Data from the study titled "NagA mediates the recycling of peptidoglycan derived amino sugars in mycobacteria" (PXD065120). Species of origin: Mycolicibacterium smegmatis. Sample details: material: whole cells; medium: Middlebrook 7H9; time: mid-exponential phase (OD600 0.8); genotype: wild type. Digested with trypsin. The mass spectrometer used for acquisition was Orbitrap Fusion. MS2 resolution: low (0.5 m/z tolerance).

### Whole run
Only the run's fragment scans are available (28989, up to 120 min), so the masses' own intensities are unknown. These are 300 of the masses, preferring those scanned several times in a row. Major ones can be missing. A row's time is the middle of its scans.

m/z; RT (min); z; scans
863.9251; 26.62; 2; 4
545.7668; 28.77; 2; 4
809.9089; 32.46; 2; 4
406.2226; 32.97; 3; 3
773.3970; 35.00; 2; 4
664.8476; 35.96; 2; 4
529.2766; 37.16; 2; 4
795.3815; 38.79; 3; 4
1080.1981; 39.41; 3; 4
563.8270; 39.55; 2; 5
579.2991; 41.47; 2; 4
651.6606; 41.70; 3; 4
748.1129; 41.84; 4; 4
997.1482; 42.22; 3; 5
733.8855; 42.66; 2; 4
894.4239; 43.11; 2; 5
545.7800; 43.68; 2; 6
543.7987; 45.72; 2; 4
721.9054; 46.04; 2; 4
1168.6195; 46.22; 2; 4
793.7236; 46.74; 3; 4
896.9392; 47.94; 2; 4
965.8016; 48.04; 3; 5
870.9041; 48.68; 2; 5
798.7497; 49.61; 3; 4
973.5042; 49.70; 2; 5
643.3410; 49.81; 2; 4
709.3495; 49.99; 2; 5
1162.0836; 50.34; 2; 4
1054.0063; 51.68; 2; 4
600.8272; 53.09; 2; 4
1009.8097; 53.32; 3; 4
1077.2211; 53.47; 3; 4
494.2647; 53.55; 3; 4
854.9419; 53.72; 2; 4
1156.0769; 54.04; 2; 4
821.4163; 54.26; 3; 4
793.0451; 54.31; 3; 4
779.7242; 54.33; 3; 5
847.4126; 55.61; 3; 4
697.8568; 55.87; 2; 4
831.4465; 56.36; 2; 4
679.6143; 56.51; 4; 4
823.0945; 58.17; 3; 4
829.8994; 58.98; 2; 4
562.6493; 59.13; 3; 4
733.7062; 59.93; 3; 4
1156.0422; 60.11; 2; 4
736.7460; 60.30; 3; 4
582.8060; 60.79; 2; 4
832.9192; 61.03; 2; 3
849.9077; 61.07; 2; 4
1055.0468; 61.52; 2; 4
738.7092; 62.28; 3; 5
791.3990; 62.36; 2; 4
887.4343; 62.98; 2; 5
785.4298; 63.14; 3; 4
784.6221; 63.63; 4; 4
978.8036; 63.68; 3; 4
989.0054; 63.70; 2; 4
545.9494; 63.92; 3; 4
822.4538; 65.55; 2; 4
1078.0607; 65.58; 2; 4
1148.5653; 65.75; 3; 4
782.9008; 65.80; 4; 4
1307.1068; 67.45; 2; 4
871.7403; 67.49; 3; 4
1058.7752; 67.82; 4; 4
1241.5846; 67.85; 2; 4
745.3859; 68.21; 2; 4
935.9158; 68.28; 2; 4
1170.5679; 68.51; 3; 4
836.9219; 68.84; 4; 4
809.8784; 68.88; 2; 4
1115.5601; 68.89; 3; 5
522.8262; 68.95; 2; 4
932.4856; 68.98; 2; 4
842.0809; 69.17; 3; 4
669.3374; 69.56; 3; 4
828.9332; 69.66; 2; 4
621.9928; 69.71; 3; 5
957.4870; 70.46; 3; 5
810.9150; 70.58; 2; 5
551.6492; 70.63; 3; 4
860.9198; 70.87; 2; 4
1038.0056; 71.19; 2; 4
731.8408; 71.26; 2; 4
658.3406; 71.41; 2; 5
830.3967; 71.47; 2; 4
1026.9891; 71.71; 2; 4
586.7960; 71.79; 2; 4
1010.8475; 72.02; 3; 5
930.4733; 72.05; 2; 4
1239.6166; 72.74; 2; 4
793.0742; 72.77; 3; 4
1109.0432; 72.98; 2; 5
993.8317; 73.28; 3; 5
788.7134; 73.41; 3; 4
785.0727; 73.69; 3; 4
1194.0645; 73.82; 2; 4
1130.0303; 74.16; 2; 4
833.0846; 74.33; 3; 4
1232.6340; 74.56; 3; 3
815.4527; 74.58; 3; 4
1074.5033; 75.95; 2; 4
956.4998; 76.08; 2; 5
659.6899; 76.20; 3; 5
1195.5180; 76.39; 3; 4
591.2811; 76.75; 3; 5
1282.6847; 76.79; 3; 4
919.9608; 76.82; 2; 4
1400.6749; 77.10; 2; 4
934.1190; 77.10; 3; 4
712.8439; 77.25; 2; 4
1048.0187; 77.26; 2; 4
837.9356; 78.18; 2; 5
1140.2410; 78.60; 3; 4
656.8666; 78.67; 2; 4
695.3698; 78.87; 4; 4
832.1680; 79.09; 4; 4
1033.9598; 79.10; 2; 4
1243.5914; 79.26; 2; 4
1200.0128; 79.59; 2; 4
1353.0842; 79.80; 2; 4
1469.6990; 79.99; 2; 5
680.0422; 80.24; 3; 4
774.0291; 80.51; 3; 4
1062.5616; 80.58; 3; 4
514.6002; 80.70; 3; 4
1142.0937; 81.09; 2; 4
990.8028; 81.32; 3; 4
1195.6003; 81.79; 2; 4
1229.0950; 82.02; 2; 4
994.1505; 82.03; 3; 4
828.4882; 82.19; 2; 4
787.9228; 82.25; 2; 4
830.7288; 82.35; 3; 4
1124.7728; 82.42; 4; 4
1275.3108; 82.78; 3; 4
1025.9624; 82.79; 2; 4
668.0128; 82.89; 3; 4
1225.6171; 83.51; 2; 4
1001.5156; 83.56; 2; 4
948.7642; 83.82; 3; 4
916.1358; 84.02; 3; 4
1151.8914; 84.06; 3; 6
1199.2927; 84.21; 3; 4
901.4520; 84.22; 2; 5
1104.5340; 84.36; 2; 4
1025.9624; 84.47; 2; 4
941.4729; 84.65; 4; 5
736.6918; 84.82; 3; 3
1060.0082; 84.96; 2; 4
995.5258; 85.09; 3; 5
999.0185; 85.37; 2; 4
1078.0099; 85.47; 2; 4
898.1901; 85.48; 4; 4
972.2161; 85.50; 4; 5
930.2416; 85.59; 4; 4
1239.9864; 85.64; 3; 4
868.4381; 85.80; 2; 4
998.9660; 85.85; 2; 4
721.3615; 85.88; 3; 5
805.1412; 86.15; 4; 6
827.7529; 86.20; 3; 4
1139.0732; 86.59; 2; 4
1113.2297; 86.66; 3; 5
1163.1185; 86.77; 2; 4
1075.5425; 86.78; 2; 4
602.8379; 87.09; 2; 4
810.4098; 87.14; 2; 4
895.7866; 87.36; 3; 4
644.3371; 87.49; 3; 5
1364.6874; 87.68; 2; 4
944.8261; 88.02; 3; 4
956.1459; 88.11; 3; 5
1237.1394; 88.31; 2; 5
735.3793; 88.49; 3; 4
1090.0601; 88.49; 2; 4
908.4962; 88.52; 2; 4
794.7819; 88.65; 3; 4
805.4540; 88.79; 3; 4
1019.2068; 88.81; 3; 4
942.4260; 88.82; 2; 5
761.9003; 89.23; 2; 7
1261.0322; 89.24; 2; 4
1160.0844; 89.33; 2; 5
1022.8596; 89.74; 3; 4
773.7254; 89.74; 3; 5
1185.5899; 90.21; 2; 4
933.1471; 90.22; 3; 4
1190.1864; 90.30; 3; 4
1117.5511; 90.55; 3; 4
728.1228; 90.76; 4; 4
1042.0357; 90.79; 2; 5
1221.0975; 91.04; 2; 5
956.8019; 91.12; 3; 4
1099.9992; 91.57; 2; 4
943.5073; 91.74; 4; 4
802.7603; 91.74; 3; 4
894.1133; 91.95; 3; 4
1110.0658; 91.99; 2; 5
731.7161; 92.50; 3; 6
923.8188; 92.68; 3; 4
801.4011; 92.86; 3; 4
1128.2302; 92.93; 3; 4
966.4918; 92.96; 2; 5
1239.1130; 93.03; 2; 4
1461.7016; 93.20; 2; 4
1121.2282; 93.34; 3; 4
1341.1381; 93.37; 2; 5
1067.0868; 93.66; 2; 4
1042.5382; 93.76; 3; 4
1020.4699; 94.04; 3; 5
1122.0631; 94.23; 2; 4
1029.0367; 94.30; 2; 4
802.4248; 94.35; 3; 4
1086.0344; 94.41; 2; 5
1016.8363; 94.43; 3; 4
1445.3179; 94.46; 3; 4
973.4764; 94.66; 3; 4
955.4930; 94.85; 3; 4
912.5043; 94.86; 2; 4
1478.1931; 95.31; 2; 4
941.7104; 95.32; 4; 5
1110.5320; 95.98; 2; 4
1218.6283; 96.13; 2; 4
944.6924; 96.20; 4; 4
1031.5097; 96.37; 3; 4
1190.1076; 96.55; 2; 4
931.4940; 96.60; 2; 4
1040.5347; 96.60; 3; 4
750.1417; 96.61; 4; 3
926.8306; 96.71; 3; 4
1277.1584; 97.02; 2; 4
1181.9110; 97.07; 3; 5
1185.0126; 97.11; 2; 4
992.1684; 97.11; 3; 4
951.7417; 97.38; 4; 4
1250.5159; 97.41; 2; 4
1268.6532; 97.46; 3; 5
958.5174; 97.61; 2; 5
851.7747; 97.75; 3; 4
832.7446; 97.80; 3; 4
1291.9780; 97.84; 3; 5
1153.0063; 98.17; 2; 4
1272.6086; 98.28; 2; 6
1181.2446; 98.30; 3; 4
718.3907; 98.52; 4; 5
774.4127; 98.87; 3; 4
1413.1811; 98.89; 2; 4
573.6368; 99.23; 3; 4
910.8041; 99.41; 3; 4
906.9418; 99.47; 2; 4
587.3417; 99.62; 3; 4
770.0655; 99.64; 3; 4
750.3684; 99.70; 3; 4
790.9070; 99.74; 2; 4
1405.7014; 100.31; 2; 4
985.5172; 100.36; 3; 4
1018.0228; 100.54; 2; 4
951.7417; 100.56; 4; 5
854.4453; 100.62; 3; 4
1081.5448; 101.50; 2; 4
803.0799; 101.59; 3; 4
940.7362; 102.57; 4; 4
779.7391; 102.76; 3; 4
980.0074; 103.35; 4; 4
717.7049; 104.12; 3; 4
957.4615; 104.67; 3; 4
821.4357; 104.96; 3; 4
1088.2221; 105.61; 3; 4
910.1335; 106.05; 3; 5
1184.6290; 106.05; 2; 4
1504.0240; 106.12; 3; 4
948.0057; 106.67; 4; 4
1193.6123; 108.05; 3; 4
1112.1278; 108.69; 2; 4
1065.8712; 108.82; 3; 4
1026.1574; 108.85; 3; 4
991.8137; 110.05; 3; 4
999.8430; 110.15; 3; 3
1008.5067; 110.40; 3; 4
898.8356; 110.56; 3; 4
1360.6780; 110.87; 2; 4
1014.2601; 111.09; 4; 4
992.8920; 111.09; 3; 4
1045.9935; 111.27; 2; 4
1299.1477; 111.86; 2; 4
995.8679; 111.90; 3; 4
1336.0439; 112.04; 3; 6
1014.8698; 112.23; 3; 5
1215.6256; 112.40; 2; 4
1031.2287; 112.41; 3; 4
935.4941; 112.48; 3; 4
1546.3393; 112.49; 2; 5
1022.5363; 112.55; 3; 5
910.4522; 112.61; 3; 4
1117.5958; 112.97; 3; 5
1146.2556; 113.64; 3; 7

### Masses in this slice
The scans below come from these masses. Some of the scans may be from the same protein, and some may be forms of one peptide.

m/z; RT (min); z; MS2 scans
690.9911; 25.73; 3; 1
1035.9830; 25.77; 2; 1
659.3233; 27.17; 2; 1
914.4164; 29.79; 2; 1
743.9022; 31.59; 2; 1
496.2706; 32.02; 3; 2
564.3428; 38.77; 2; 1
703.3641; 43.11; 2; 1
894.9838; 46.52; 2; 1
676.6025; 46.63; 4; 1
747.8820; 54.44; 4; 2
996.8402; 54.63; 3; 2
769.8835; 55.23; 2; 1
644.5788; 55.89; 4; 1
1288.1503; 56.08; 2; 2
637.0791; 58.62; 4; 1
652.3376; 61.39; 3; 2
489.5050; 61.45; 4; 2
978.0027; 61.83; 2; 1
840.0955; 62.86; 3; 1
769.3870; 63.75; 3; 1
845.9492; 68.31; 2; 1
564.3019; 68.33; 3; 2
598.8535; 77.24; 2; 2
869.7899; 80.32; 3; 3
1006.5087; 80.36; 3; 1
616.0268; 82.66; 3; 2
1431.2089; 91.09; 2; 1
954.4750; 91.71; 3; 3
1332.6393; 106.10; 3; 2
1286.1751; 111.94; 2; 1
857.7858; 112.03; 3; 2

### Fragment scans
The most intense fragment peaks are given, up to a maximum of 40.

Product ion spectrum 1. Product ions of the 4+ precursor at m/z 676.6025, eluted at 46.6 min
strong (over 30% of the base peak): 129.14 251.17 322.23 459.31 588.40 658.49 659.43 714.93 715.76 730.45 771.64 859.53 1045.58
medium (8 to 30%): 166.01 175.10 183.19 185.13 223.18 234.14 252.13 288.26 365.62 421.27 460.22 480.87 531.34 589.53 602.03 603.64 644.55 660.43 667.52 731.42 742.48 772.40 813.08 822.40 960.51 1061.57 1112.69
Interpretation: LHAVLDNC(cam)HPSAILTTTEAAEGVRK
Estimated probability: 99%
From: Long-chain-fatty-acid--AMP ligase FadD32 (fadD32, A0R618)
Explained peaks: y1-H2O at 129.14; a2 at 223.18; b2 at 251.17; b3 at 322.23; b4 at 421.27; y4 at 459.31; y9++ at 480.87; y5 at 588.40; y5 isotope at 589.53; b12++ at 658.49; y6 at 659.43; y6 isotope at 660.43; b13++ at 714.93; y7 at 730.45; y7 isotope at 731.42; b14++ at 771.64; y16++ or b15++ at 822.40; y8 at 859.53; y9 at 960.51; y10 at 1061.57

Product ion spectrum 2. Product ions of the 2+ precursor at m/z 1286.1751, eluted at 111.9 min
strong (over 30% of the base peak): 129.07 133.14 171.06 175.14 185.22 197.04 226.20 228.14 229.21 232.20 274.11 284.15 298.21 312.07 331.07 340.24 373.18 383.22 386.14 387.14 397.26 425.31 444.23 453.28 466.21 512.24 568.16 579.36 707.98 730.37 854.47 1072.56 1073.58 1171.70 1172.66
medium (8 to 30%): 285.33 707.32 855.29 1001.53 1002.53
Interpretation: VAILC(cam)PQNLDYLVAFFGALYAGR
Estimated probability: 99%
From: Long-chain-fatty-acid--AMP ligase FadD32 (fadD32, A0R618)
Explained peaks: b2 at 171.06; y1 at 175.14; y2 at 232.20; b3 at 284.15; b4 at 397.26; y4 at 466.21; y5 at 579.36; y7 at 707.32; y8 at 854.47; y9 at 1001.53; y10 at 1072.56; y10 isotope at 1073.58; y11 at 1171.70; y11 isotope at 1172.66

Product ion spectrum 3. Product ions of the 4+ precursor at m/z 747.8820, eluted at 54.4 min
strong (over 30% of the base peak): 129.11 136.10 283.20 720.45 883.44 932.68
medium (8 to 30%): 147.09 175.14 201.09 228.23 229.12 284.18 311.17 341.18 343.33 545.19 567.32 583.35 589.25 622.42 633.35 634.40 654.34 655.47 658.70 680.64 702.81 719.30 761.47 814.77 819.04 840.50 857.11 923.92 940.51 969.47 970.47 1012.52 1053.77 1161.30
Interpretation: VKDLVIIDGRNHYPQDLEYSAQEASK
Estimated probability: 99%
From: Long-chain-fatty-acid--AMP ligase FadD32 (fadD32, A0R618)
Explained peaks: y1-H2O at 129.11; Y immonium at 136.10; y1 at 147.09; b2 at 228.23; b4++ at 229.12; b3 at 343.33; y5-NH3 at 545.19; y15+++ at 589.25; y6 at 633.35; b18+++ at 702.81; y7 at 720.45; y14++ at 814.77; y8 at 883.44; b16++ at 932.68; y16++ at 940.51; y9 at 1012.52; b18++ at 1053.77; y20++ at 1161.30

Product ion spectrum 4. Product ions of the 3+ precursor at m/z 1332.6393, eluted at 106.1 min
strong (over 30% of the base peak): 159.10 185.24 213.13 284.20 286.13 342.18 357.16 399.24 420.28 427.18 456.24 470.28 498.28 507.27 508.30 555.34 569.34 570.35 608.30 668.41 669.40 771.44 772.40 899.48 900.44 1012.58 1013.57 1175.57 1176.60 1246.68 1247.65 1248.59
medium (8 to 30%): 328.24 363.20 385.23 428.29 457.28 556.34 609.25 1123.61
Interpretation: VIAVDAVPDDVASTWVNPDEPDETTIAYLQYTSGSTR
Estimated probability: 90%
From: Long-chain-fatty-acid--AMP ligase FadD32 (fadD32, A0R618)
Explained peaks: W immonium at 159.10; a2 at 185.24; b2 at 213.13; b3 at 284.20; y3 at 363.20; y4 at 420.28; b5 at 498.28; y5 at 507.27; b6 at 569.34; b6 isotope at 570.35; y6 at 608.30; y6 isotope at 609.25; b7 at 668.41; y7 at 771.44; y7 isotope at 772.40; y8 at 899.48; y8 isotope at 900.44; y9 at 1012.58; y9 isotope at 1013.57; y10 at 1175.57; y11 at 1246.68; y11 isotope at 1247.65

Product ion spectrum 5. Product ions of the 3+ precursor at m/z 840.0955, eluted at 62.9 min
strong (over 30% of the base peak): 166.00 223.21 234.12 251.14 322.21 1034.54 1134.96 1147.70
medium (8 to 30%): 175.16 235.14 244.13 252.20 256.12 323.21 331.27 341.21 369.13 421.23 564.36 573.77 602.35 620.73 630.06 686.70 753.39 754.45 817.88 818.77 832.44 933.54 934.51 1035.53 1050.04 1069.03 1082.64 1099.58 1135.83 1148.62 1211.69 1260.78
Against scan 1, this peptide measures about 185.12 Da lighter. Shared peaks include scan 1's b2, b3 and b4.
Interpretation: LHAVLDNCHPSAILTTTEAAEGVR
Estimated probability: 90%
From: Long-chain-fatty-acid--AMP ligase FadD32 (fadD32, A0R618)
Explained peaks: y3++ at 166.00; y1 at 175.16; a2 at 223.21; b2 at 251.14; y2-H2O at 256.12; b3 at 322.21; y3 at 331.27; b4 at 421.23; y6 at 602.35; b12-H2O++ at 620.73; b12++ at 630.06; b13++ at 686.70; y8 at 832.44; y9 at 933.54; y9 isotope at 934.51; y10 at 1034.54; y10 isotope at 1035.53; b10-H2O at 1082.64; y22++ at 1134.96; y11 at 1147.70; y11 isotope at 1148.62; y12 at 1260.78

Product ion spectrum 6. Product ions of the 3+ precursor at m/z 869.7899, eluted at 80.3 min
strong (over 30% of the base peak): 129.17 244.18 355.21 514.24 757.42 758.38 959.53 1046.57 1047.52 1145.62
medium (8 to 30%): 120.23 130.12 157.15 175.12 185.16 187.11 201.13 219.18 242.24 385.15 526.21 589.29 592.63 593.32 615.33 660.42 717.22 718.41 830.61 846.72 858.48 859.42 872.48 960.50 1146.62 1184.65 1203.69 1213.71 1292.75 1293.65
Interpretation: AIKPSYGLAEATLFVSTTPSAEEPK
Estimated probability: 99%
From: Long-chain-fatty-acid--AMP ligase FadD32 (fadD32, A0R618)
Explained peaks: F immonium at 120.23; y1-H2O at 129.17; a2 or b3++ at 157.15; b2 at 185.16; y3++ at 187.11; y2 at 244.18; y3-H2O at 355.21; y6 or b6 at 660.42; y7 at 757.42; y7 isotope at 758.38; b8 at 830.61; y8 at 858.48; y9 at 959.53; y9 isotope at 960.50; y10 at 1046.57; y10 isotope at 1047.52; y11 at 1145.62; y11 isotope at 1146.62; b12-H2O at 1184.65; y12 at 1292.75

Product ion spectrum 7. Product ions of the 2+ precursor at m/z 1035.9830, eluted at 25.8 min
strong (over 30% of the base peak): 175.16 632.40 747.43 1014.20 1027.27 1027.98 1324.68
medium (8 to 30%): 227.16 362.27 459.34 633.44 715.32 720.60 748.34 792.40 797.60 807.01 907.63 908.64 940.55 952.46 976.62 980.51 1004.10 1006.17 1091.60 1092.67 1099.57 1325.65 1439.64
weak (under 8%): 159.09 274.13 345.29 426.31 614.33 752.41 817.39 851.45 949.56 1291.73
Interpretation: SRTNPSHAEGATDDATWVR
Estimated probability: 99%
From: Long-chain-fatty-acid--AMP ligase FadD32 (fadD32, A0R618)
Explained peaks: W immonium at 159.09; y1 at 175.16; b2-NH3 at 227.16; y2 at 274.13; b3 at 345.29; b4 at 459.34; y5-H2O at 614.33; y5 at 632.40; y5 isotope at 633.44; y13++ at 715.32; b14++ at 720.60; y6 at 747.43; y6 isotope at 748.34; a7 at 752.41; y15++ at 807.01; b8 at 851.45; a9 at 952.46; b9 at 980.51; precursor-H2O++ at 1027.27; y10 at 1091.60; y10 isotope at 1092.67; y12 at 1291.73; b13 at 1324.68; b13 isotope at 1325.65; b14 at 1439.64

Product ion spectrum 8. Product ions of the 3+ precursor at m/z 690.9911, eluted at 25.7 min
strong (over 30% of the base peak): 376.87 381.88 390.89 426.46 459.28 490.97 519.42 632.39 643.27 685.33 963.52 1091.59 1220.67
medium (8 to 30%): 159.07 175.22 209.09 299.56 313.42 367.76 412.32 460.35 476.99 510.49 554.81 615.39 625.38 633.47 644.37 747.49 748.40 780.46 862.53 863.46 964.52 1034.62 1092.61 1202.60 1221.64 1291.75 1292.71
Same neutral mass as scan 7, in a different charge state and at about the same time. Shared peaks include that scan's b4, y1, y5, y6, y10 and y12.
Interpretation: SRTNPSHAEGATDDATWVR
Estimated probability: 99%
From: Long-chain-fatty-acid--AMP ligase FadD32 (fadD32, A0R618)
Explained peaks: W immonium at 159.07; y1 at 175.22; b7++ at 390.89; b8++ at 426.46; b4 at 459.28; y3 at 460.35; y13+++ at 476.99; b9++ at 490.97; b10-H2O++ at 510.49; b10++ at 519.42; b11++ at 554.81; y5-NH3 or a6 at 615.39; b6-H2O at 625.38; y5 at 632.39; y5 isotope at 633.47; b6 at 643.27; b6 isotope at 644.37; precursor-H2O+++ at 685.33; y6 at 747.49; y6 isotope at 748.40; b7 at 780.46; y7 at 862.53; y7 isotope at 863.46; y8 at 963.52; y8 isotope at 964.52; y9 at 1034.62; y10 at 1091.59; y10 isotope at 1092.61; y11-H2O at 1202.60; y11 at 1220.67; y11 isotope at 1221.64; y12 at 1291.75; y12 isotope at 1292.71

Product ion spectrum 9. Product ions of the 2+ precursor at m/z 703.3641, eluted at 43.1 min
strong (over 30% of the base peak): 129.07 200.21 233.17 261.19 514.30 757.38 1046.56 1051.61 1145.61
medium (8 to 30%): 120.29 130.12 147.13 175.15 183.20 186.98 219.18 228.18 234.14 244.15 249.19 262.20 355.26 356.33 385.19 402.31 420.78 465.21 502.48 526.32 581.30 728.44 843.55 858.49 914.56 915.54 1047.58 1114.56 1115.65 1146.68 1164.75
Compared with scan 6, this peptide measures about 1201.63 Da lighter. Recurring here: that scan's y2, y7, y8, y10 and y11.
Interpretation: LFVSTTPSAEEPK
Estimated probability: 99%
From: Long-chain-fatty-acid--AMP ligase FadD32 (fadD32, A0R618)
Explained peaks: y1-H2O at 129.07; y1 at 147.13; a2 at 233.17; y2 at 244.15; b2 at 261.19; y3-H2O at 355.26; y8-H2O++ at 420.78; b7-H2O at 728.44; y7 at 757.38; y8 at 858.49; y10 at 1046.56; y10 isotope at 1047.58; y11 at 1145.61; y11 isotope at 1146.68

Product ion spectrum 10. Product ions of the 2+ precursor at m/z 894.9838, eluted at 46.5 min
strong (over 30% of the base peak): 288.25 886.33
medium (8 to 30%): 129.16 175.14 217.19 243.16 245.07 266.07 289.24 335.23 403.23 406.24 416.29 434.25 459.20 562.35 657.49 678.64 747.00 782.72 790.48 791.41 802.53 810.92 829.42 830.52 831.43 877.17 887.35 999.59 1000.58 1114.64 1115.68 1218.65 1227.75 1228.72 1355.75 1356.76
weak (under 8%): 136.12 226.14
Interpretation: APGAHKLDIGPITDDIR
Estimated probability: 99%
From: Long-chain-fatty-acid--AMP ligase FadD32 (fadD32, A0R618)
Explained peaks: y1 at 175.14; b3 at 226.14; y2 at 288.25; y3 at 403.23; a5 at 406.24; b5-H2O at 416.29; b5 at 434.25; b6 at 562.35; b7-H2O at 657.49; y12++ at 678.64; y13++ at 747.00; y14++ at 782.72; b8 at 790.48; y15++ at 810.92; y7 at 829.42; y7 isotope at 830.52; precursor-H2O++ at 886.33; y9 at 999.59; y9 isotope at 1000.58; y10 at 1114.64; y10 isotope at 1115.68; y11 at 1227.75; y11 isotope at 1228.72; y12 at 1355.75; y12 isotope at 1356.76

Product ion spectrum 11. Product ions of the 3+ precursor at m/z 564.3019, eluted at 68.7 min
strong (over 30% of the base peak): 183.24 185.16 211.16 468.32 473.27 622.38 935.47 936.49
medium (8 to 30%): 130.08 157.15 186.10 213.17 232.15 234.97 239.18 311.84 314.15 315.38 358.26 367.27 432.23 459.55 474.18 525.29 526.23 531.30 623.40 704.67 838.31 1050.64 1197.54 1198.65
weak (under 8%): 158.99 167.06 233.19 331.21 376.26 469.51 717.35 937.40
Interpretation: IAVPLFDPSEPGHVGR
Estimated probability: 99%
From: Long-chain-fatty-acid--AMP ligase FadD32 (fadD32, A0R618)
Explained peaks: a2 or y1-H2O at 157.15; b2-H2O at 167.06; b2 at 185.16; y2 at 232.15; y4++ at 234.97; y6++ at 311.84; y3-NH3 at 314.15; y3 at 331.21; y7++ at 376.26; y4 at 468.32; y4 isotope at 469.51; y5 at 525.29; y6 at 622.38; y13++ at 704.67; y8 at 838.31; y9 at 935.47; y9 isotope at 936.49; y10 at 1050.64; y11 at 1197.54; y11 isotope at 1198.65

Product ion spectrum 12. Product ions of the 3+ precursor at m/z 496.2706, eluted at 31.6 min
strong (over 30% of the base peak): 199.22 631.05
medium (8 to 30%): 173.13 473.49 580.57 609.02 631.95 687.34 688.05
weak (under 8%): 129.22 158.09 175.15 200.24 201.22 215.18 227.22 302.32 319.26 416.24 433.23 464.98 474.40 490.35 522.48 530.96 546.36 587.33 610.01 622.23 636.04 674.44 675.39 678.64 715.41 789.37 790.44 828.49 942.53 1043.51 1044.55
Interpretation: IITVDRDQLNSGR
Estimated probability: 99%
From: Long-chain-fatty-acid--AMP ligase FadD32 (fadD32, A0R618)
Explained peaks: y1-NH3 at 158.09; y1 at 175.15; a2 at 199.22; y2-NH3 at 215.18; b2 at 227.22; y3 at 319.26; y4 at 433.23; y8++ at 473.49; y9++ at 530.96; y5 at 546.36; y10++ at 580.57; y11++ at 631.05; y6 at 674.44; y6 isotope at 675.39; y12++ at 687.34; y7 at 789.37; y7 isotope at 790.44; y9-NH3 at 1043.51; y9-NH3 isotope at 1044.55

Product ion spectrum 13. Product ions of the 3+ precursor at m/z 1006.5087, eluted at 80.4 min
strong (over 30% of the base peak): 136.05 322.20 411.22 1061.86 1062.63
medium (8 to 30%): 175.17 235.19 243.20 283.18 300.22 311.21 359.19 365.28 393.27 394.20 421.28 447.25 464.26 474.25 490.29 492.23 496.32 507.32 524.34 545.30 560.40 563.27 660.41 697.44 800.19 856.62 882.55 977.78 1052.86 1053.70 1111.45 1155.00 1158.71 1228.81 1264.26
Interpretation: TGYVAAFSVPANQLPDEVFENAHSGIKR
Estimated probability: 99%
From: Long-chain-fatty-acid--AMP ligase FadD32 (fadD32, A0R618)
Explained peaks: Y immonium at 136.05; y1 at 175.17; b3 at 322.20; a4 at 393.27; b4 at 421.28; a5 at 464.26; b5-H2O at 474.25; b5 at 492.23; b6-H2O at 545.30; y5 at 560.40; b6 at 563.27; y6 at 697.44; y14++ at 800.19; y15++ at 856.62; y8 at 882.55; y17++ at 977.78; y19++ at 1061.86; y20++ at 1111.45; y21++ at 1155.00; y10 at 1158.71

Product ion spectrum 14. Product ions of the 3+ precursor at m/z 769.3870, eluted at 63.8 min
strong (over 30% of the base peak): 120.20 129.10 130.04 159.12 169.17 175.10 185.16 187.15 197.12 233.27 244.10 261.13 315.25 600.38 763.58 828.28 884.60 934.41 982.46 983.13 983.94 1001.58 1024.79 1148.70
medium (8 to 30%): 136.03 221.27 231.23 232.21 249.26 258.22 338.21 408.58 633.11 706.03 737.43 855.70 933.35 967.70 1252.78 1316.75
Interpretation: DAGVPVLEGFHYHFHPVTQR
Estimated probability: 99%
From: D-oliose 4-ketoreductase (MSMEG_4652, A0R177)
Explained peaks: F immonium at 120.20; Y immonium at 136.03; a2 at 159.12; y1 at 175.10; b2 at 187.15; b3 at 244.10; y5 at 600.38; y6 at 737.43; y13++ at 828.28; y7 or y14++ at 884.60; y15++ at 934.41; y16++ at 982.46

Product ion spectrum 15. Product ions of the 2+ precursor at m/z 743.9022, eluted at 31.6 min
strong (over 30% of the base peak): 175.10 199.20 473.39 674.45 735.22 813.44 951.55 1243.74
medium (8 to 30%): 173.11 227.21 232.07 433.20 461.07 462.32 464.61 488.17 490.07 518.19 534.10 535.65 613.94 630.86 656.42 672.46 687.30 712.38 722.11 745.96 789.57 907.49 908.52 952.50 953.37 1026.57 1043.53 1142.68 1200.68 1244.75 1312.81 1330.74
Same neutral mass as scan 12, in a different charge state and at about the same time. Shared peaks include that scan's b2, y1, y4, y6, y7, y8++, y11++ and y12++.
Interpretation: IITVDRDQLNSGR
Estimated probability: 99%
From: Long-chain-fatty-acid--AMP ligase FadD32 (fadD32, A0R618)
Explained peaks: y1 at 175.10; a2 at 199.20; b2 at 227.21; y2 at 232.07; y4 at 433.20; y8++ at 473.39; y11++ at 630.86; y6-H2O at 656.42; y6 at 674.45; y12++ at 687.30; precursor-H2O++ at 735.22; y7 at 789.57; b7 at 813.44; a9 at 1026.57; y9-NH3 at 1043.53; b12 at 1312.81

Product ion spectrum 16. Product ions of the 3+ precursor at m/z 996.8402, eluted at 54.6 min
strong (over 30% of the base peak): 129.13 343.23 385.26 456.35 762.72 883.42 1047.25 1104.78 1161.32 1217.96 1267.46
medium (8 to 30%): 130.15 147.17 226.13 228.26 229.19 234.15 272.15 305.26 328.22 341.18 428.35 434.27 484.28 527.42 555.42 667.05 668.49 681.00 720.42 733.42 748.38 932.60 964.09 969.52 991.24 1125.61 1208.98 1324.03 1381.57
Same neutral mass as scan 3, in a different charge state and at about the same time. Shared peaks include scan 3's b2, b3, b16++, y1, y7 and y20++.
Interpretation: VKDLVIIDGRNHYPQDLEYSAQEASK
Estimated probability: 99%
From: Long-chain-fatty-acid--AMP ligase FadD32 (fadD32, A0R618)
Explained peaks: y1-H2O at 129.13; y1 at 147.17; b2 at 228.26; y2 at 234.15; y3 at 305.26; b3 at 343.23; a4 at 428.35; y4 at 434.27; b4 at 456.35; a5 at 527.42; b5 at 555.42; b6 at 668.49; b12++ at 681.00; y7 at 720.42; y13++ at 733.42; b13++ at 762.72; y8 or y15++ at 883.42; b16++ at 932.60; y25+++ at 964.09; precursor-H2O+++ at 991.24; y18++ at 1047.25; y19++ at 1104.78; y10 at 1125.61; y20++ at 1161.32; y21++ at 1217.96; y22++ at 1267.46; y23++ at 1324.03; y24++ at 1381.57

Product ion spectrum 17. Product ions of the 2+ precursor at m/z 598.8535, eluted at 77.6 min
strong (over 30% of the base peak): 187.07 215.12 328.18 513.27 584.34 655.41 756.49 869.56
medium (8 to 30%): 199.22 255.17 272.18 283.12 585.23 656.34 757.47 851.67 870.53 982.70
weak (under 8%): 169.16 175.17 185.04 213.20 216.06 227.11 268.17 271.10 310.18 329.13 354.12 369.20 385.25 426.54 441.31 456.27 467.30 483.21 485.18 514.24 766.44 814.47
Interpretation: DVLLTAAGAIPR
Estimated probability: 99%
From: Long-chain-fatty-acid--AMP ligase FadD32 (fadD32, A0R618)
Explained peaks: y1 at 175.17; a2 at 187.07; b2 at 215.12; y2-NH3 at 255.17; y2 at 272.18; b3-H2O at 310.18; b3 at 328.18; y3 at 385.25; b4 at 441.31; y4 at 456.27; y5 at 513.27; y6 at 584.34; y6 isotope at 585.23; y7 at 655.41; y7 isotope at 656.34; y8 at 756.49; y8 isotope at 757.47; y9 at 869.56; y9 isotope at 870.53; y10 at 982.70

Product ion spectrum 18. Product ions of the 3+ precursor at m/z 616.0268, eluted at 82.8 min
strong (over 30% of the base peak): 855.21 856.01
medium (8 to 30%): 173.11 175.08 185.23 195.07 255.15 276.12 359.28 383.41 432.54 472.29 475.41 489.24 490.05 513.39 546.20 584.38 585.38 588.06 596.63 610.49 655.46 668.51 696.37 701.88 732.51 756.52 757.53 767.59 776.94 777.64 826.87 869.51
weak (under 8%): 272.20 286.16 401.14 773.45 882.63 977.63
Against scan 17, the neutral mass is about 649.37 Da heavier. The peaks in common include that scan's y1, y2, y5, y6, y7, y8 and y9. Shifted by that mass: that scan's b3 to 977.63 (b9 here).
Interpretation: HGVTVRDVLLTAAGAIPR
Estimated probability: 99%
From: Long-chain-fatty-acid--AMP ligase FadD32 (fadD32, A0R618)
Explained peaks: y1 at 175.08; b2 at 195.07; y2-NH3 at 255.15; y2 at 272.20; b3-H2O at 276.12; b7++ at 383.41; b9++ at 489.24; y5 at 513.39; b10++ at 546.20; y6 at 584.38; b11++ at 596.63; y7 at 655.46; b14++ at 696.37; y8 at 756.52; y8 isotope at 757.53; y15++ at 776.94; y16++ at 826.87; y17++ at 855.21; y9 at 869.51; b9 at 977.63

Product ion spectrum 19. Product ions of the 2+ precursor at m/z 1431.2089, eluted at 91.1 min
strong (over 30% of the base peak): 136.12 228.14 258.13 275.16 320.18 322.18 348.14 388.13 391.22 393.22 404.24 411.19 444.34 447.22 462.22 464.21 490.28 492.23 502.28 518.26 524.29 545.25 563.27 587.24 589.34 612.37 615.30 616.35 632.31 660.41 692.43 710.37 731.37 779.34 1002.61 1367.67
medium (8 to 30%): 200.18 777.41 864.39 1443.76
Compared with scan 13, this peptide measures about 156.10 Da lighter. Shared peaks include scan 13's b3, b5 and b6. Shifted by that mass: scan 13's y5 to 404.24 (y4 here), y10 to 1002.61 (y9 here).
Interpretation: TGYVAAFSVPANQLPDEVFENAHSGIK
Estimated probability: 90%
From: Long-chain-fatty-acid--AMP ligase FadD32 (fadD32, A0R618)
Explained peaks: Y immonium at 136.12; b3 at 322.18; a4 at 393.22; y4 at 404.24; b5 at 492.23; b6-H2O at 545.25; b6 at 563.27; y6 at 612.37; b7-H2O at 692.43; b7 at 710.37; b8-H2O at 779.34; y9 at 1002.61

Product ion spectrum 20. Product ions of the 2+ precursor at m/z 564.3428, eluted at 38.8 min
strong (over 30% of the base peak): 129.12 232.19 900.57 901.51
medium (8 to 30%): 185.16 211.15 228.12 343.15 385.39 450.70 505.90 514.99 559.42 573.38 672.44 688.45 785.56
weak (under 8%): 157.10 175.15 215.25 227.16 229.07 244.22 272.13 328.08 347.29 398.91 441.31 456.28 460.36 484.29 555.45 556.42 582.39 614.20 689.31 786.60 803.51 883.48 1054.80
Relative to scan 16, this peptide measures about 1860.83 Da lighter. Recurring here: scan 16's b2, b3 and b4. Shifted by that mass, divided by the ion's charge: scan 16's y24++ to 450.70 (y8++ here).
Interpretation: VKDLVIIDGR
Estimated probability: 99%
From: Long-chain-fatty-acid--AMP ligase FadD32 (fadD32, A0R618)
Explained peaks: y1-H2O at 157.10; y1 at 175.15; b2-NH3 at 211.15; y2-NH3 at 215.25; b2 at 228.12; y2 at 232.19; b3 at 343.15; y3 at 347.29; y8++ at 450.70; b4 at 456.28; y4 at 460.36; y9-H2O++ at 505.90; y9++ at 514.99; y5 at 573.38; y6 at 672.44; y7 at 785.56; y7 isotope at 786.60; y8-NH3 at 883.48; y8 at 900.57; y8 isotope at 901.51

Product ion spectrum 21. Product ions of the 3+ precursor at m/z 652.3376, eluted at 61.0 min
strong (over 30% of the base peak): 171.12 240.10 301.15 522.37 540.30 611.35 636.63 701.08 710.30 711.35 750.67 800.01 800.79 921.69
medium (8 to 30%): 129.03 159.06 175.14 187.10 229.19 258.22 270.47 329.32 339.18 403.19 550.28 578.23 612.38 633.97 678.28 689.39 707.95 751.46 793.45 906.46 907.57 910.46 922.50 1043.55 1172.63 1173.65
Interpretation: DGQIKFPDGSSIVAHVER
Estimated probability: 90%
From: Long-chain-fatty-acid--AMP ligase FadD32 (fadD32, A0R618)
Explained peaks: y1 at 175.14; b3 at 301.15; y3 at 403.19; y4 at 540.30; y5 at 611.35; y5 isotope at 612.38; y12++ at 633.97; b6 at 689.39; y6 at 710.30; y6 isotope at 711.35; y8 at 910.46

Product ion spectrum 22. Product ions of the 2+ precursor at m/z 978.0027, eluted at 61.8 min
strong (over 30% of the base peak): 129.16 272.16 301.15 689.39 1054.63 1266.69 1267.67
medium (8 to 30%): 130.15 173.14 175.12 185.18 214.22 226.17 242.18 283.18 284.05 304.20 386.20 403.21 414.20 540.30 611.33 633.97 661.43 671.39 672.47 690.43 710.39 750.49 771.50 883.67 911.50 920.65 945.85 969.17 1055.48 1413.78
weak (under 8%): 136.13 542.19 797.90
The same neutral mass as scan 21, in a different charge state. The peaks in common include that scan's b3, b6, y1, y3, y4, y5, y6 and y12++.
Interpretation: DGQIKFPDGSSIVAHVER
Estimated probability: 99%
From: Long-chain-fatty-acid--AMP ligase FadD32 (fadD32, A0R618)
Explained peaks: b2 at 173.14; y1 at 175.12; b3-H2O at 283.18; b3 at 301.15; y2 at 304.20; a4 or y3-NH3 at 386.20; y3 at 403.21; b4 at 414.20; y4 at 540.30; b5 at 542.19; y5 at 611.33; y12++ at 633.97; a6 at 661.43; b6-H2O at 671.39; b6-H2O isotope at 672.47; b6 at 689.39; b6 isotope at 690.43; y6 at 710.39; y14++ at 771.50; y17-H2O++ at 911.50; y17++ at 920.65; precursor-H2O++ at 969.17; y10 at 1054.63; y10 isotope at 1055.48; y12 at 1266.69; y12 isotope at 1267.67; y13 at 1413.78

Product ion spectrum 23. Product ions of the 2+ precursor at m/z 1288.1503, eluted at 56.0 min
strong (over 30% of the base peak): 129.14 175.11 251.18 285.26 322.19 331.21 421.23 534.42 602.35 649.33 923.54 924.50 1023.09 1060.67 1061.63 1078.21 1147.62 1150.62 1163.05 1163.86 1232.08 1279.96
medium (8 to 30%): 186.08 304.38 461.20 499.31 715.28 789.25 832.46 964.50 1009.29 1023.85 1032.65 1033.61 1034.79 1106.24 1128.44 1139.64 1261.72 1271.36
Compared with scan 5, the neutral mass is about 57.02 Da heavier. Shared peaks include that scan's b2, b3, b4, y1, y3, y6, y8 and y11. Shifted by that mass, divided by the ion's charge: scan 5's y22++ to 1163.05.
Interpretation: LHAVLDNC(cam)HPSAILTTTEAAEGVR
Estimated probability: 99%
From: Long-chain-fatty-acid--AMP ligase FadD32 (fadD32, A0R618)
Explained peaks: y1 at 175.11; b2 at 251.18; b3 at 322.19; y3 at 331.21; b4 at 421.23; b5 at 534.42; y6 at 602.35; b6 at 649.33; y8 at 832.46; b8 at 923.54; b19++ at 1023.09; a9 at 1032.65; b9 at 1060.67; b9 isotope at 1061.63; y20++ at 1078.21; b10-H2O at 1139.64; y11 at 1147.62; y22++ at 1163.05; y23++ at 1232.08

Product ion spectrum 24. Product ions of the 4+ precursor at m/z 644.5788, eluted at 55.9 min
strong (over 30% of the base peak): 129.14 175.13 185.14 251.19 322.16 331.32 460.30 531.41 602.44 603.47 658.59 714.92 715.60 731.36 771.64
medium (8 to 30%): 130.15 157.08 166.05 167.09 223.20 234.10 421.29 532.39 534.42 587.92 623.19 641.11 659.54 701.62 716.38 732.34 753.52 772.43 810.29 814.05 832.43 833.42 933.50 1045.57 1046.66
Same neutral mass as scan 23, at another charge and at about the same time. Shared peaks include scan 23's b2, b3, b4, b5, y1, y3, y6 and y8.
Interpretation: LHAVLDNC(cam)HPSAILTTTEAAEGVR
Estimated probability: 99%
From: Long-chain-fatty-acid--AMP ligase FadD32 (fadD32, A0R618)
Explained peaks: y3++ at 166.05; y1 at 175.13; a2 at 223.20; b2 at 251.19; b3 at 322.16; y3 at 331.32; b4 at 421.29; y4 at 460.30; y5 at 531.41; y5 isotope at 532.39; b5 at 534.42; y6 at 602.44; y6 isotope at 603.47; b12++ at 658.59; b13++ at 714.92; y7 at 731.36; y7 isotope at 732.34; b14++ at 771.64; y8 at 832.43; y8 isotope at 833.42; y9 at 933.50

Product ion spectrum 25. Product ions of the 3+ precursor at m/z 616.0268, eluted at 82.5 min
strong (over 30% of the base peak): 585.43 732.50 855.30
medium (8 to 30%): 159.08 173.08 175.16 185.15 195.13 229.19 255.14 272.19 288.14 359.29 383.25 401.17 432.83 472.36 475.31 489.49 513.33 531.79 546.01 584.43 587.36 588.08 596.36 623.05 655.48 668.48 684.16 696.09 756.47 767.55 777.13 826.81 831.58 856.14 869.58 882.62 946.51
The same precursor as scan 18 and at about the same time. Shared peaks include that scan's y5, y6, y7, y8, y9, y15++, y16++ and y17++.
Interpretation: HGVTVRDVLLTAAGAIPR
Estimated probability: 99%
From: Long-chain-fatty-acid--AMP ligase FadD32 (fadD32, A0R618)
Explained peaks: y1 at 175.16; b2 at 195.13; y2-NH3 at 255.14; y2 at 272.19; b7++ at 383.25; b8++ at 432.83; b9++ at 489.49; y5 at 513.33; b10++ at 546.01; y6 at 584.43; b11-H2O++ at 587.36; b11++ at 596.36; b12-H2O++ at 623.05; y7 at 655.48; b14++ at 696.09; y8 at 756.47; y15++ at 777.13; y16++ at 826.81; y17++ at 855.30; y9 at 869.58

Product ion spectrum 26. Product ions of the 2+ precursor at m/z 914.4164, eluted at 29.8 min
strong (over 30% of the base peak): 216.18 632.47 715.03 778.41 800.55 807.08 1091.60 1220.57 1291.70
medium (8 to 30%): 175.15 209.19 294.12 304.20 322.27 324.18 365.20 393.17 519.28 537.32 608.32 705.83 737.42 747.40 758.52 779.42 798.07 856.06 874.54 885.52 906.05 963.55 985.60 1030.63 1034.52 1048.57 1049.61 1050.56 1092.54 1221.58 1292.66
Compared with scan 7, the neutral mass is about 243.13 Da lighter. The peaks in common include scan 7's y1, y5, y6, y10, y12, y13++ and y15++. Moved by the same mass: that scan's b4 to 216.18 (b2 here), b8 to 608.32 (b6 here), b9 to 737.42 (b7 here).
Interpretation: TNPSHAEGATDDATWVR
Estimated probability: 99%
From: Long-chain-fatty-acid--AMP ligase FadD32 (fadD32, A0R618)
Explained peaks: y1 at 175.15; b2 at 216.18; b5-H2O at 519.28; b5 at 537.32; b6 at 608.32; y5 at 632.47; y13-H2O++ at 705.83; y13++ at 715.03; b7 at 737.42; y6 at 747.40; y14++ at 758.52; y15-H2O++ at 798.07; y15++ at 807.08; y8 at 963.55; y9 at 1034.52; y10 at 1091.60; y10 isotope at 1092.54; y11 at 1220.57; y11 isotope at 1221.58; y12 at 1291.70; y12 isotope at 1292.66

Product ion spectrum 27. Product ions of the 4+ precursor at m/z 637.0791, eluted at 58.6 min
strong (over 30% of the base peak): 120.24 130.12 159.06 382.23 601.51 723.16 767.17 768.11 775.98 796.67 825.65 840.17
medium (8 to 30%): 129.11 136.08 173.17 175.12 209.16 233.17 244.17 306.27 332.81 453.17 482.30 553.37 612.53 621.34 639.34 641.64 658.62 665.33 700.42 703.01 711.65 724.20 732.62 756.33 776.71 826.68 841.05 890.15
Interpretation: VEHLGTRPSYTYQLEAFAAHVR
Estimated probability: 90%
From: D-oliose 4-ketoreductase (MSMEG_4652, A0R177)
Explained peaks: F immonium at 120.24; Y immonium at 136.08; y1 at 175.12; y4 at 482.30; y5 at 553.37; b11-H2O++ at 612.53; b11++ at 621.34; y6 at 700.42; b12++ at 703.01; b13++ at 767.17

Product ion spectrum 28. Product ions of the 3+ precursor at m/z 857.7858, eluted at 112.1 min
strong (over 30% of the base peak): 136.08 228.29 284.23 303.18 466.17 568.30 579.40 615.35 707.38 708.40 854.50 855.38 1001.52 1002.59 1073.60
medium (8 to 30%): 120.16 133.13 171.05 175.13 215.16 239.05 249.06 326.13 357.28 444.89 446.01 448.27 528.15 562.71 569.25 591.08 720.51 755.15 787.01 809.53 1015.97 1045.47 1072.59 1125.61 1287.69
Same neutral mass as scan 2, in a different charge state and at about the same time. Recurring here: that scan's b3, y1, y4, y5, y7, y8, y9 and y10.
Interpretation: VAILC(cam)PQNLDYLVAFFGALYAGR
Estimated probability: 99%
From: Long-chain-fatty-acid--AMP ligase FadD32 (fadD32, A0R618)
Explained peaks: F immonium at 120.16; Y immonium at 136.08; b2 at 171.05; y1 at 175.13; y2-NH3 at 215.16; b3 at 284.23; y3 at 303.18; y4-H2O at 448.27; y4 at 466.17; y5 at 579.40; y7 at 707.38; y7 isotope at 708.40; y8 at 854.50; y8 isotope at 855.38; y9 at 1001.52; y9 isotope at 1002.59; y10 at 1072.59; b11 at 1287.69

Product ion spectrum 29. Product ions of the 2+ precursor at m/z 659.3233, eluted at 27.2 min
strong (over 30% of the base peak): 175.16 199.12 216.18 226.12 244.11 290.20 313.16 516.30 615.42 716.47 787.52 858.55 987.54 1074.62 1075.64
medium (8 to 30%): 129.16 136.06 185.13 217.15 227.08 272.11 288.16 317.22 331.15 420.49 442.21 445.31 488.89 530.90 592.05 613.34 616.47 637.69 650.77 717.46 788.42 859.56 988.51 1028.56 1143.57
Interpretation: NESEAATVAQAAR
Estimated probability: 99%
From: D-oliose 4-ketoreductase (MSMEG_4652, A0R177)
Explained peaks: y1 at 175.16; a2 at 216.18; b2-H2O at 226.12; b2 at 244.11; b3-H2O at 313.16; y3 at 317.22; b3 at 331.15; b4-H2O at 442.21; y4 at 445.31; y5 at 516.30; y6 at 615.42; y6 isotope at 616.47; y7 at 716.47; y7 isotope at 717.46; y8 at 787.52; y8 isotope at 788.42; y9 at 858.55; y9 isotope at 859.56; y10 at 987.54; y10 isotope at 988.51; y11 at 1074.62; y11 isotope at 1075.64; b12 at 1143.57

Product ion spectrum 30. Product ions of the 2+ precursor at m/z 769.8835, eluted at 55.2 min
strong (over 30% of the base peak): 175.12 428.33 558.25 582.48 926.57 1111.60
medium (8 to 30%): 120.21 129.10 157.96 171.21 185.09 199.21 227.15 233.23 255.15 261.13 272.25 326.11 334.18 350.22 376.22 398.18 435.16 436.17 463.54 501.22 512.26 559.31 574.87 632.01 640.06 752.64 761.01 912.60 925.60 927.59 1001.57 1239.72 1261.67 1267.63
Interpretation: FLDFSTERDGVPR
Estimated probability: 99%
From: Long-chain-fatty-acid--AMP ligase FadD32 (fadD32, A0R618)
Explained peaks: y1 at 175.12; a2 at 233.23; y2-NH3 at 255.15; b2 at 261.13; y2 at 272.25; y6++ at 350.22; b3 at 376.22; y4 at 428.33; y10++ at 582.48; y11++ at 640.06; precursor-H2O++ at 761.01; y8-NH3 at 912.60; b9 at 1111.60; y11-NH3 at 1261.67; b11 at 1267.63

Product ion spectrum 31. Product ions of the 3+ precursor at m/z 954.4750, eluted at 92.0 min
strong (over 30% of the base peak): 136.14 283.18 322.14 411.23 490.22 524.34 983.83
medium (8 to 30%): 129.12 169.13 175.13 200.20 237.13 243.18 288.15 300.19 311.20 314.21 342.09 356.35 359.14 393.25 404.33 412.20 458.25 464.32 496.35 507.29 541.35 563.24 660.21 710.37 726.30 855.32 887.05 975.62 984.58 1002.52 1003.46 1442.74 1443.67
Same neutral mass as scan 19, in a different charge state. Shared peaks include scan 19's b3, b6, y4 and y9.
Interpretation: TGYVAAFSVPANQLPDEVFENAHSGIK
Estimated probability: 90%
From: Long-chain-fatty-acid--AMP ligase FadD32 (fadD32, A0R618)
Explained peaks: y1-H2O at 129.12; Y immonium at 136.14; y2-NH3 at 243.18; y3-NH3 at 300.19; b3 at 322.14; a4 at 393.25; y4 at 404.33; a5 at 464.32; y5-NH3 at 524.34; y5 at 541.35; b6 at 563.24; b7 or b14++ at 710.37; y7 at 726.30; y8 at 855.32; y18++ at 983.83; y9-H2O at 984.58; y9 at 1002.52; y13 at 1442.74; y13 isotope at 1443.67

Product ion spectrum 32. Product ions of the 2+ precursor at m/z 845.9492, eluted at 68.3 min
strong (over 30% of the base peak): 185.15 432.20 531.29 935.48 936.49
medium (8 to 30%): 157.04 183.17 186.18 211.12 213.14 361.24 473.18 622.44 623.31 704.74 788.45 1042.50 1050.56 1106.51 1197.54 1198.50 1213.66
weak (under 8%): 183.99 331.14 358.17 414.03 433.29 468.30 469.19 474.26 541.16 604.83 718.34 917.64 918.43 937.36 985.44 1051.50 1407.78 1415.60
The same neutral mass as scan 11, at another charge and at about the same time. The peaks in common include that scan's b2, y3, y4, y6, y9, y10, y11 and y13++.
Interpretation: IAVPLFDPSEPGHVGR
Estimated probability: 99%
From: Long-chain-fatty-acid--AMP ligase FadD32 (fadD32, A0R618)
Explained peaks: y1-H2O or a2 at 157.04; b2 at 185.15; y3 at 331.14; y4 at 468.30; y6 at 622.44; y6 isotope at 623.31; y13++ at 704.74; y9-NH3 at 918.43; y9 at 935.48; y9 isotope at 936.49; y10 at 1050.56; y11 at 1197.54; y11 isotope at 1198.50; y13 at 1407.78

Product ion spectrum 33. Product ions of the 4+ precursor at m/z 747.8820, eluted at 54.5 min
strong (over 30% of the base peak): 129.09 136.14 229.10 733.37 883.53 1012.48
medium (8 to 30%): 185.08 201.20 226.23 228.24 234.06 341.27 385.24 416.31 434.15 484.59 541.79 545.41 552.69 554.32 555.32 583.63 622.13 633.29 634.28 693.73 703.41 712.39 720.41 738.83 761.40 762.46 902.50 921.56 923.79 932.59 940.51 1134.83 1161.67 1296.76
The same precursor as scan 3 and at about the same time. Shared peaks include scan 3's b2, b4++, b16++, y6, y7, y9 and y16++.
Interpretation: VKDLVIIDGRNHYPQDLEYSAQEASK
Estimated probability: 90%
From: Long-chain-fatty-acid--AMP ligase FadD32 (fadD32, A0R618)
Explained peaks: y1-H2O at 129.09; Y immonium at 136.14; b2 at 228.24; b4++ at 229.10; y2 at 234.06; y4-H2O at 416.31; y4 at 434.15; b16+++ at 622.13; y6 at 633.29; y7-NH3 at 703.41; y7 at 720.41; y13++ at 733.37; y8 or y15++ at 883.53; b16-H2O++ at 923.79; b16++ at 932.59; y16++ at 940.51; y9 at 1012.48

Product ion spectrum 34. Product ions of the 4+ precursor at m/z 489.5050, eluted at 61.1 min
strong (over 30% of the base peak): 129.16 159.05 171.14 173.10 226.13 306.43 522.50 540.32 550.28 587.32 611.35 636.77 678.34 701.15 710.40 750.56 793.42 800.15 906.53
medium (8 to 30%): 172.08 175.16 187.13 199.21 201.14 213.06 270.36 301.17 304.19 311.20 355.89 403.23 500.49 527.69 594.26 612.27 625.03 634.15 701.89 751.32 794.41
The same neutral mass as scan 22, in a different charge state. Recurring here: scan 22's b3, y1, y2, y3, y4, y5, y6 and y12++.
Interpretation: DGQIKFPDGSSIVAHVER
Estimated probability: 99%
From: Long-chain-fatty-acid--AMP ligase FadD32 (fadD32, A0R618)
Explained peaks: b2 at 173.10; y1 at 175.16; b3 at 301.17; y2 at 304.19; y5++ at 306.43; y6++ at 355.89; y3 at 403.23; y10++ at 527.69; y4 at 540.32; y5-NH3 or b17+++ at 594.26; y5 at 611.35; y5 isotope at 612.27; y12-H2O++ at 625.03; y12++ at 634.15; y6 at 710.40

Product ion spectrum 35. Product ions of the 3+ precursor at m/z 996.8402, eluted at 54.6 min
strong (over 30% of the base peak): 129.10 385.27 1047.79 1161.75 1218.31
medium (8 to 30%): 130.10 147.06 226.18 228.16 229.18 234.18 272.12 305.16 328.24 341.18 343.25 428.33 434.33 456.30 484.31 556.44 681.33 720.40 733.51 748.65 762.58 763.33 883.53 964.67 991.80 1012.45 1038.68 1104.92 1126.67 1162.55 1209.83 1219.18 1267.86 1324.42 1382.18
Same precursor as scan 16 and at about the same time. The peaks in common include that scan's b13++, y1, y2, y3, y4, y7, y13++ and y19++.
Interpretation: VKDLVIIDGRNHYPQDLEYSAQEASK
Estimated probability: 99%
From: Long-chain-fatty-acid--AMP ligase FadD32 (fadD32, A0R618)
Explained peaks: y1-H2O at 129.10; y1 at 147.06; b2 at 228.16; y2 at 234.18; y3 at 305.16; b3 at 343.25; a4 at 428.33; y4 at 434.33; b4 at 456.30; y7 at 720.40; y13++ at 733.51; b13++ at 762.58; y8 or y15++ at 883.53; y9 at 1012.45; y19++ at 1104.92

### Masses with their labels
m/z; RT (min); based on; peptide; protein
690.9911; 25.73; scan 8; SRTNPSHAEGATDDATWVR; fadD32
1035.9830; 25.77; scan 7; SRTNPSHAEGATDDATWVR; fadD32
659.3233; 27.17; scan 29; NESEAATVAQAAR; D-oliose 4-ketoreductase (A0R177)
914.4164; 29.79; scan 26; TNPSHAEGATDDATWVR; fadD32
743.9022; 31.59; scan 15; IITVDRDQLNSGR; fadD32
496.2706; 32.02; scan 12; IITVDRDQLNSGR; fadD32
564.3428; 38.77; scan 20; VKDLVIIDGR; fadD32
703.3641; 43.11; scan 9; LFVSTTPSAEEPK; fadD32
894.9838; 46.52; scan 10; APGAHKLDIGPITDDIR; fadD32
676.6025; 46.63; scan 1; LHAVLDNC(cam)HPSAILTTTEAAEGVRK; fadD32
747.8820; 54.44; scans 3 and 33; VKDLVIIDGRNHYPQDLEYSAQEASK; fadD32
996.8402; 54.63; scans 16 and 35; VKDLVIIDGRNHYPQDLEYSAQEASK; fadD32
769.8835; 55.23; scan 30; FLDFSTERDGVPR; fadD32
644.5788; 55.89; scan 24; LHAVLDNC(cam)HPSAILTTTEAAEGVR; fadD32
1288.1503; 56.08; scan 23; LHAVLDNC(cam)HPSAILTTTEAAEGVR; fadD32
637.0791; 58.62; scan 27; VEHLGTRPSYTYQLEAFAAHVR; D-oliose 4-ketoreductase (A0R177)
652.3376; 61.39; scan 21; DGQIKFPDGSSIVAHVER; fadD32
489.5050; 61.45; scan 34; DGQIKFPDGSSIVAHVER; fadD32
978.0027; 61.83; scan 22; DGQIKFPDGSSIVAHVER; fadD32
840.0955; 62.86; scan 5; LHAVLDNCHPSAILTTTEAAEGVR; fadD32
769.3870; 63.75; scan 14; DAGVPVLEGFHYHFHPVTQR; D-oliose 4-ketoreductase (A0R177)
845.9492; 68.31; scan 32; IAVPLFDPSEPGHVGR; fadD32
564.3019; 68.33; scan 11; IAVPLFDPSEPGHVGR; fadD32
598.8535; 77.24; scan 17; DVLLTAAGAIPR; fadD32
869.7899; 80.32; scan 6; AIKPSYGLAEATLFVSTTPSAEEPK; fadD32
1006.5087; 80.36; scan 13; TGYVAAFSVPANQLPDEVFENAHSGIKR; fadD32
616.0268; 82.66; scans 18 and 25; HGVTVRDVLLTAAGAIPR; fadD32
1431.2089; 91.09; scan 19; TGYVAAFSVPANQLPDEVFENAHSGIK; fadD32
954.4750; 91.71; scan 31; TGYVAAFSVPANQLPDEVFENAHSGIK; fadD32
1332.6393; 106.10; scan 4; VIAVDAVPDDVASTWVNPDEPDETTIAYLQYTSGSTR; fadD32
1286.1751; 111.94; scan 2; VAILC(cam)PQNLDYLVAFFGALYAGR; fadD32
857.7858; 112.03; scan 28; VAILC(cam)PQNLDYLVAFFGALYAGR; fadD32

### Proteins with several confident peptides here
- Scans 1, 2, 3, 4, 5, 6, 7, 8, 9, 10, 11, 12, 13, 15, 16, 17, 18, 19, 20, 21, 22, 23, 24, 25, 26, 28, 30, 31, 32, 33, 34 and 35: 19 peptides of Long-chain-fatty-acid--AMP ligase FadD32 (fadD32, A0R618). These scans cover residues 10-27, 40-52, 80-143, 156-192, 338-375, 448-466, 484-509, 513-540, 556-572 and 579-596 of its 630 residues.
- Scans 14, 27 and 29: 3 peptides of D-oliose 4-ketoreductase (MSMEG_4652, A0R177). These scans cover residues 101-133 and 278-299 of its 330 residues.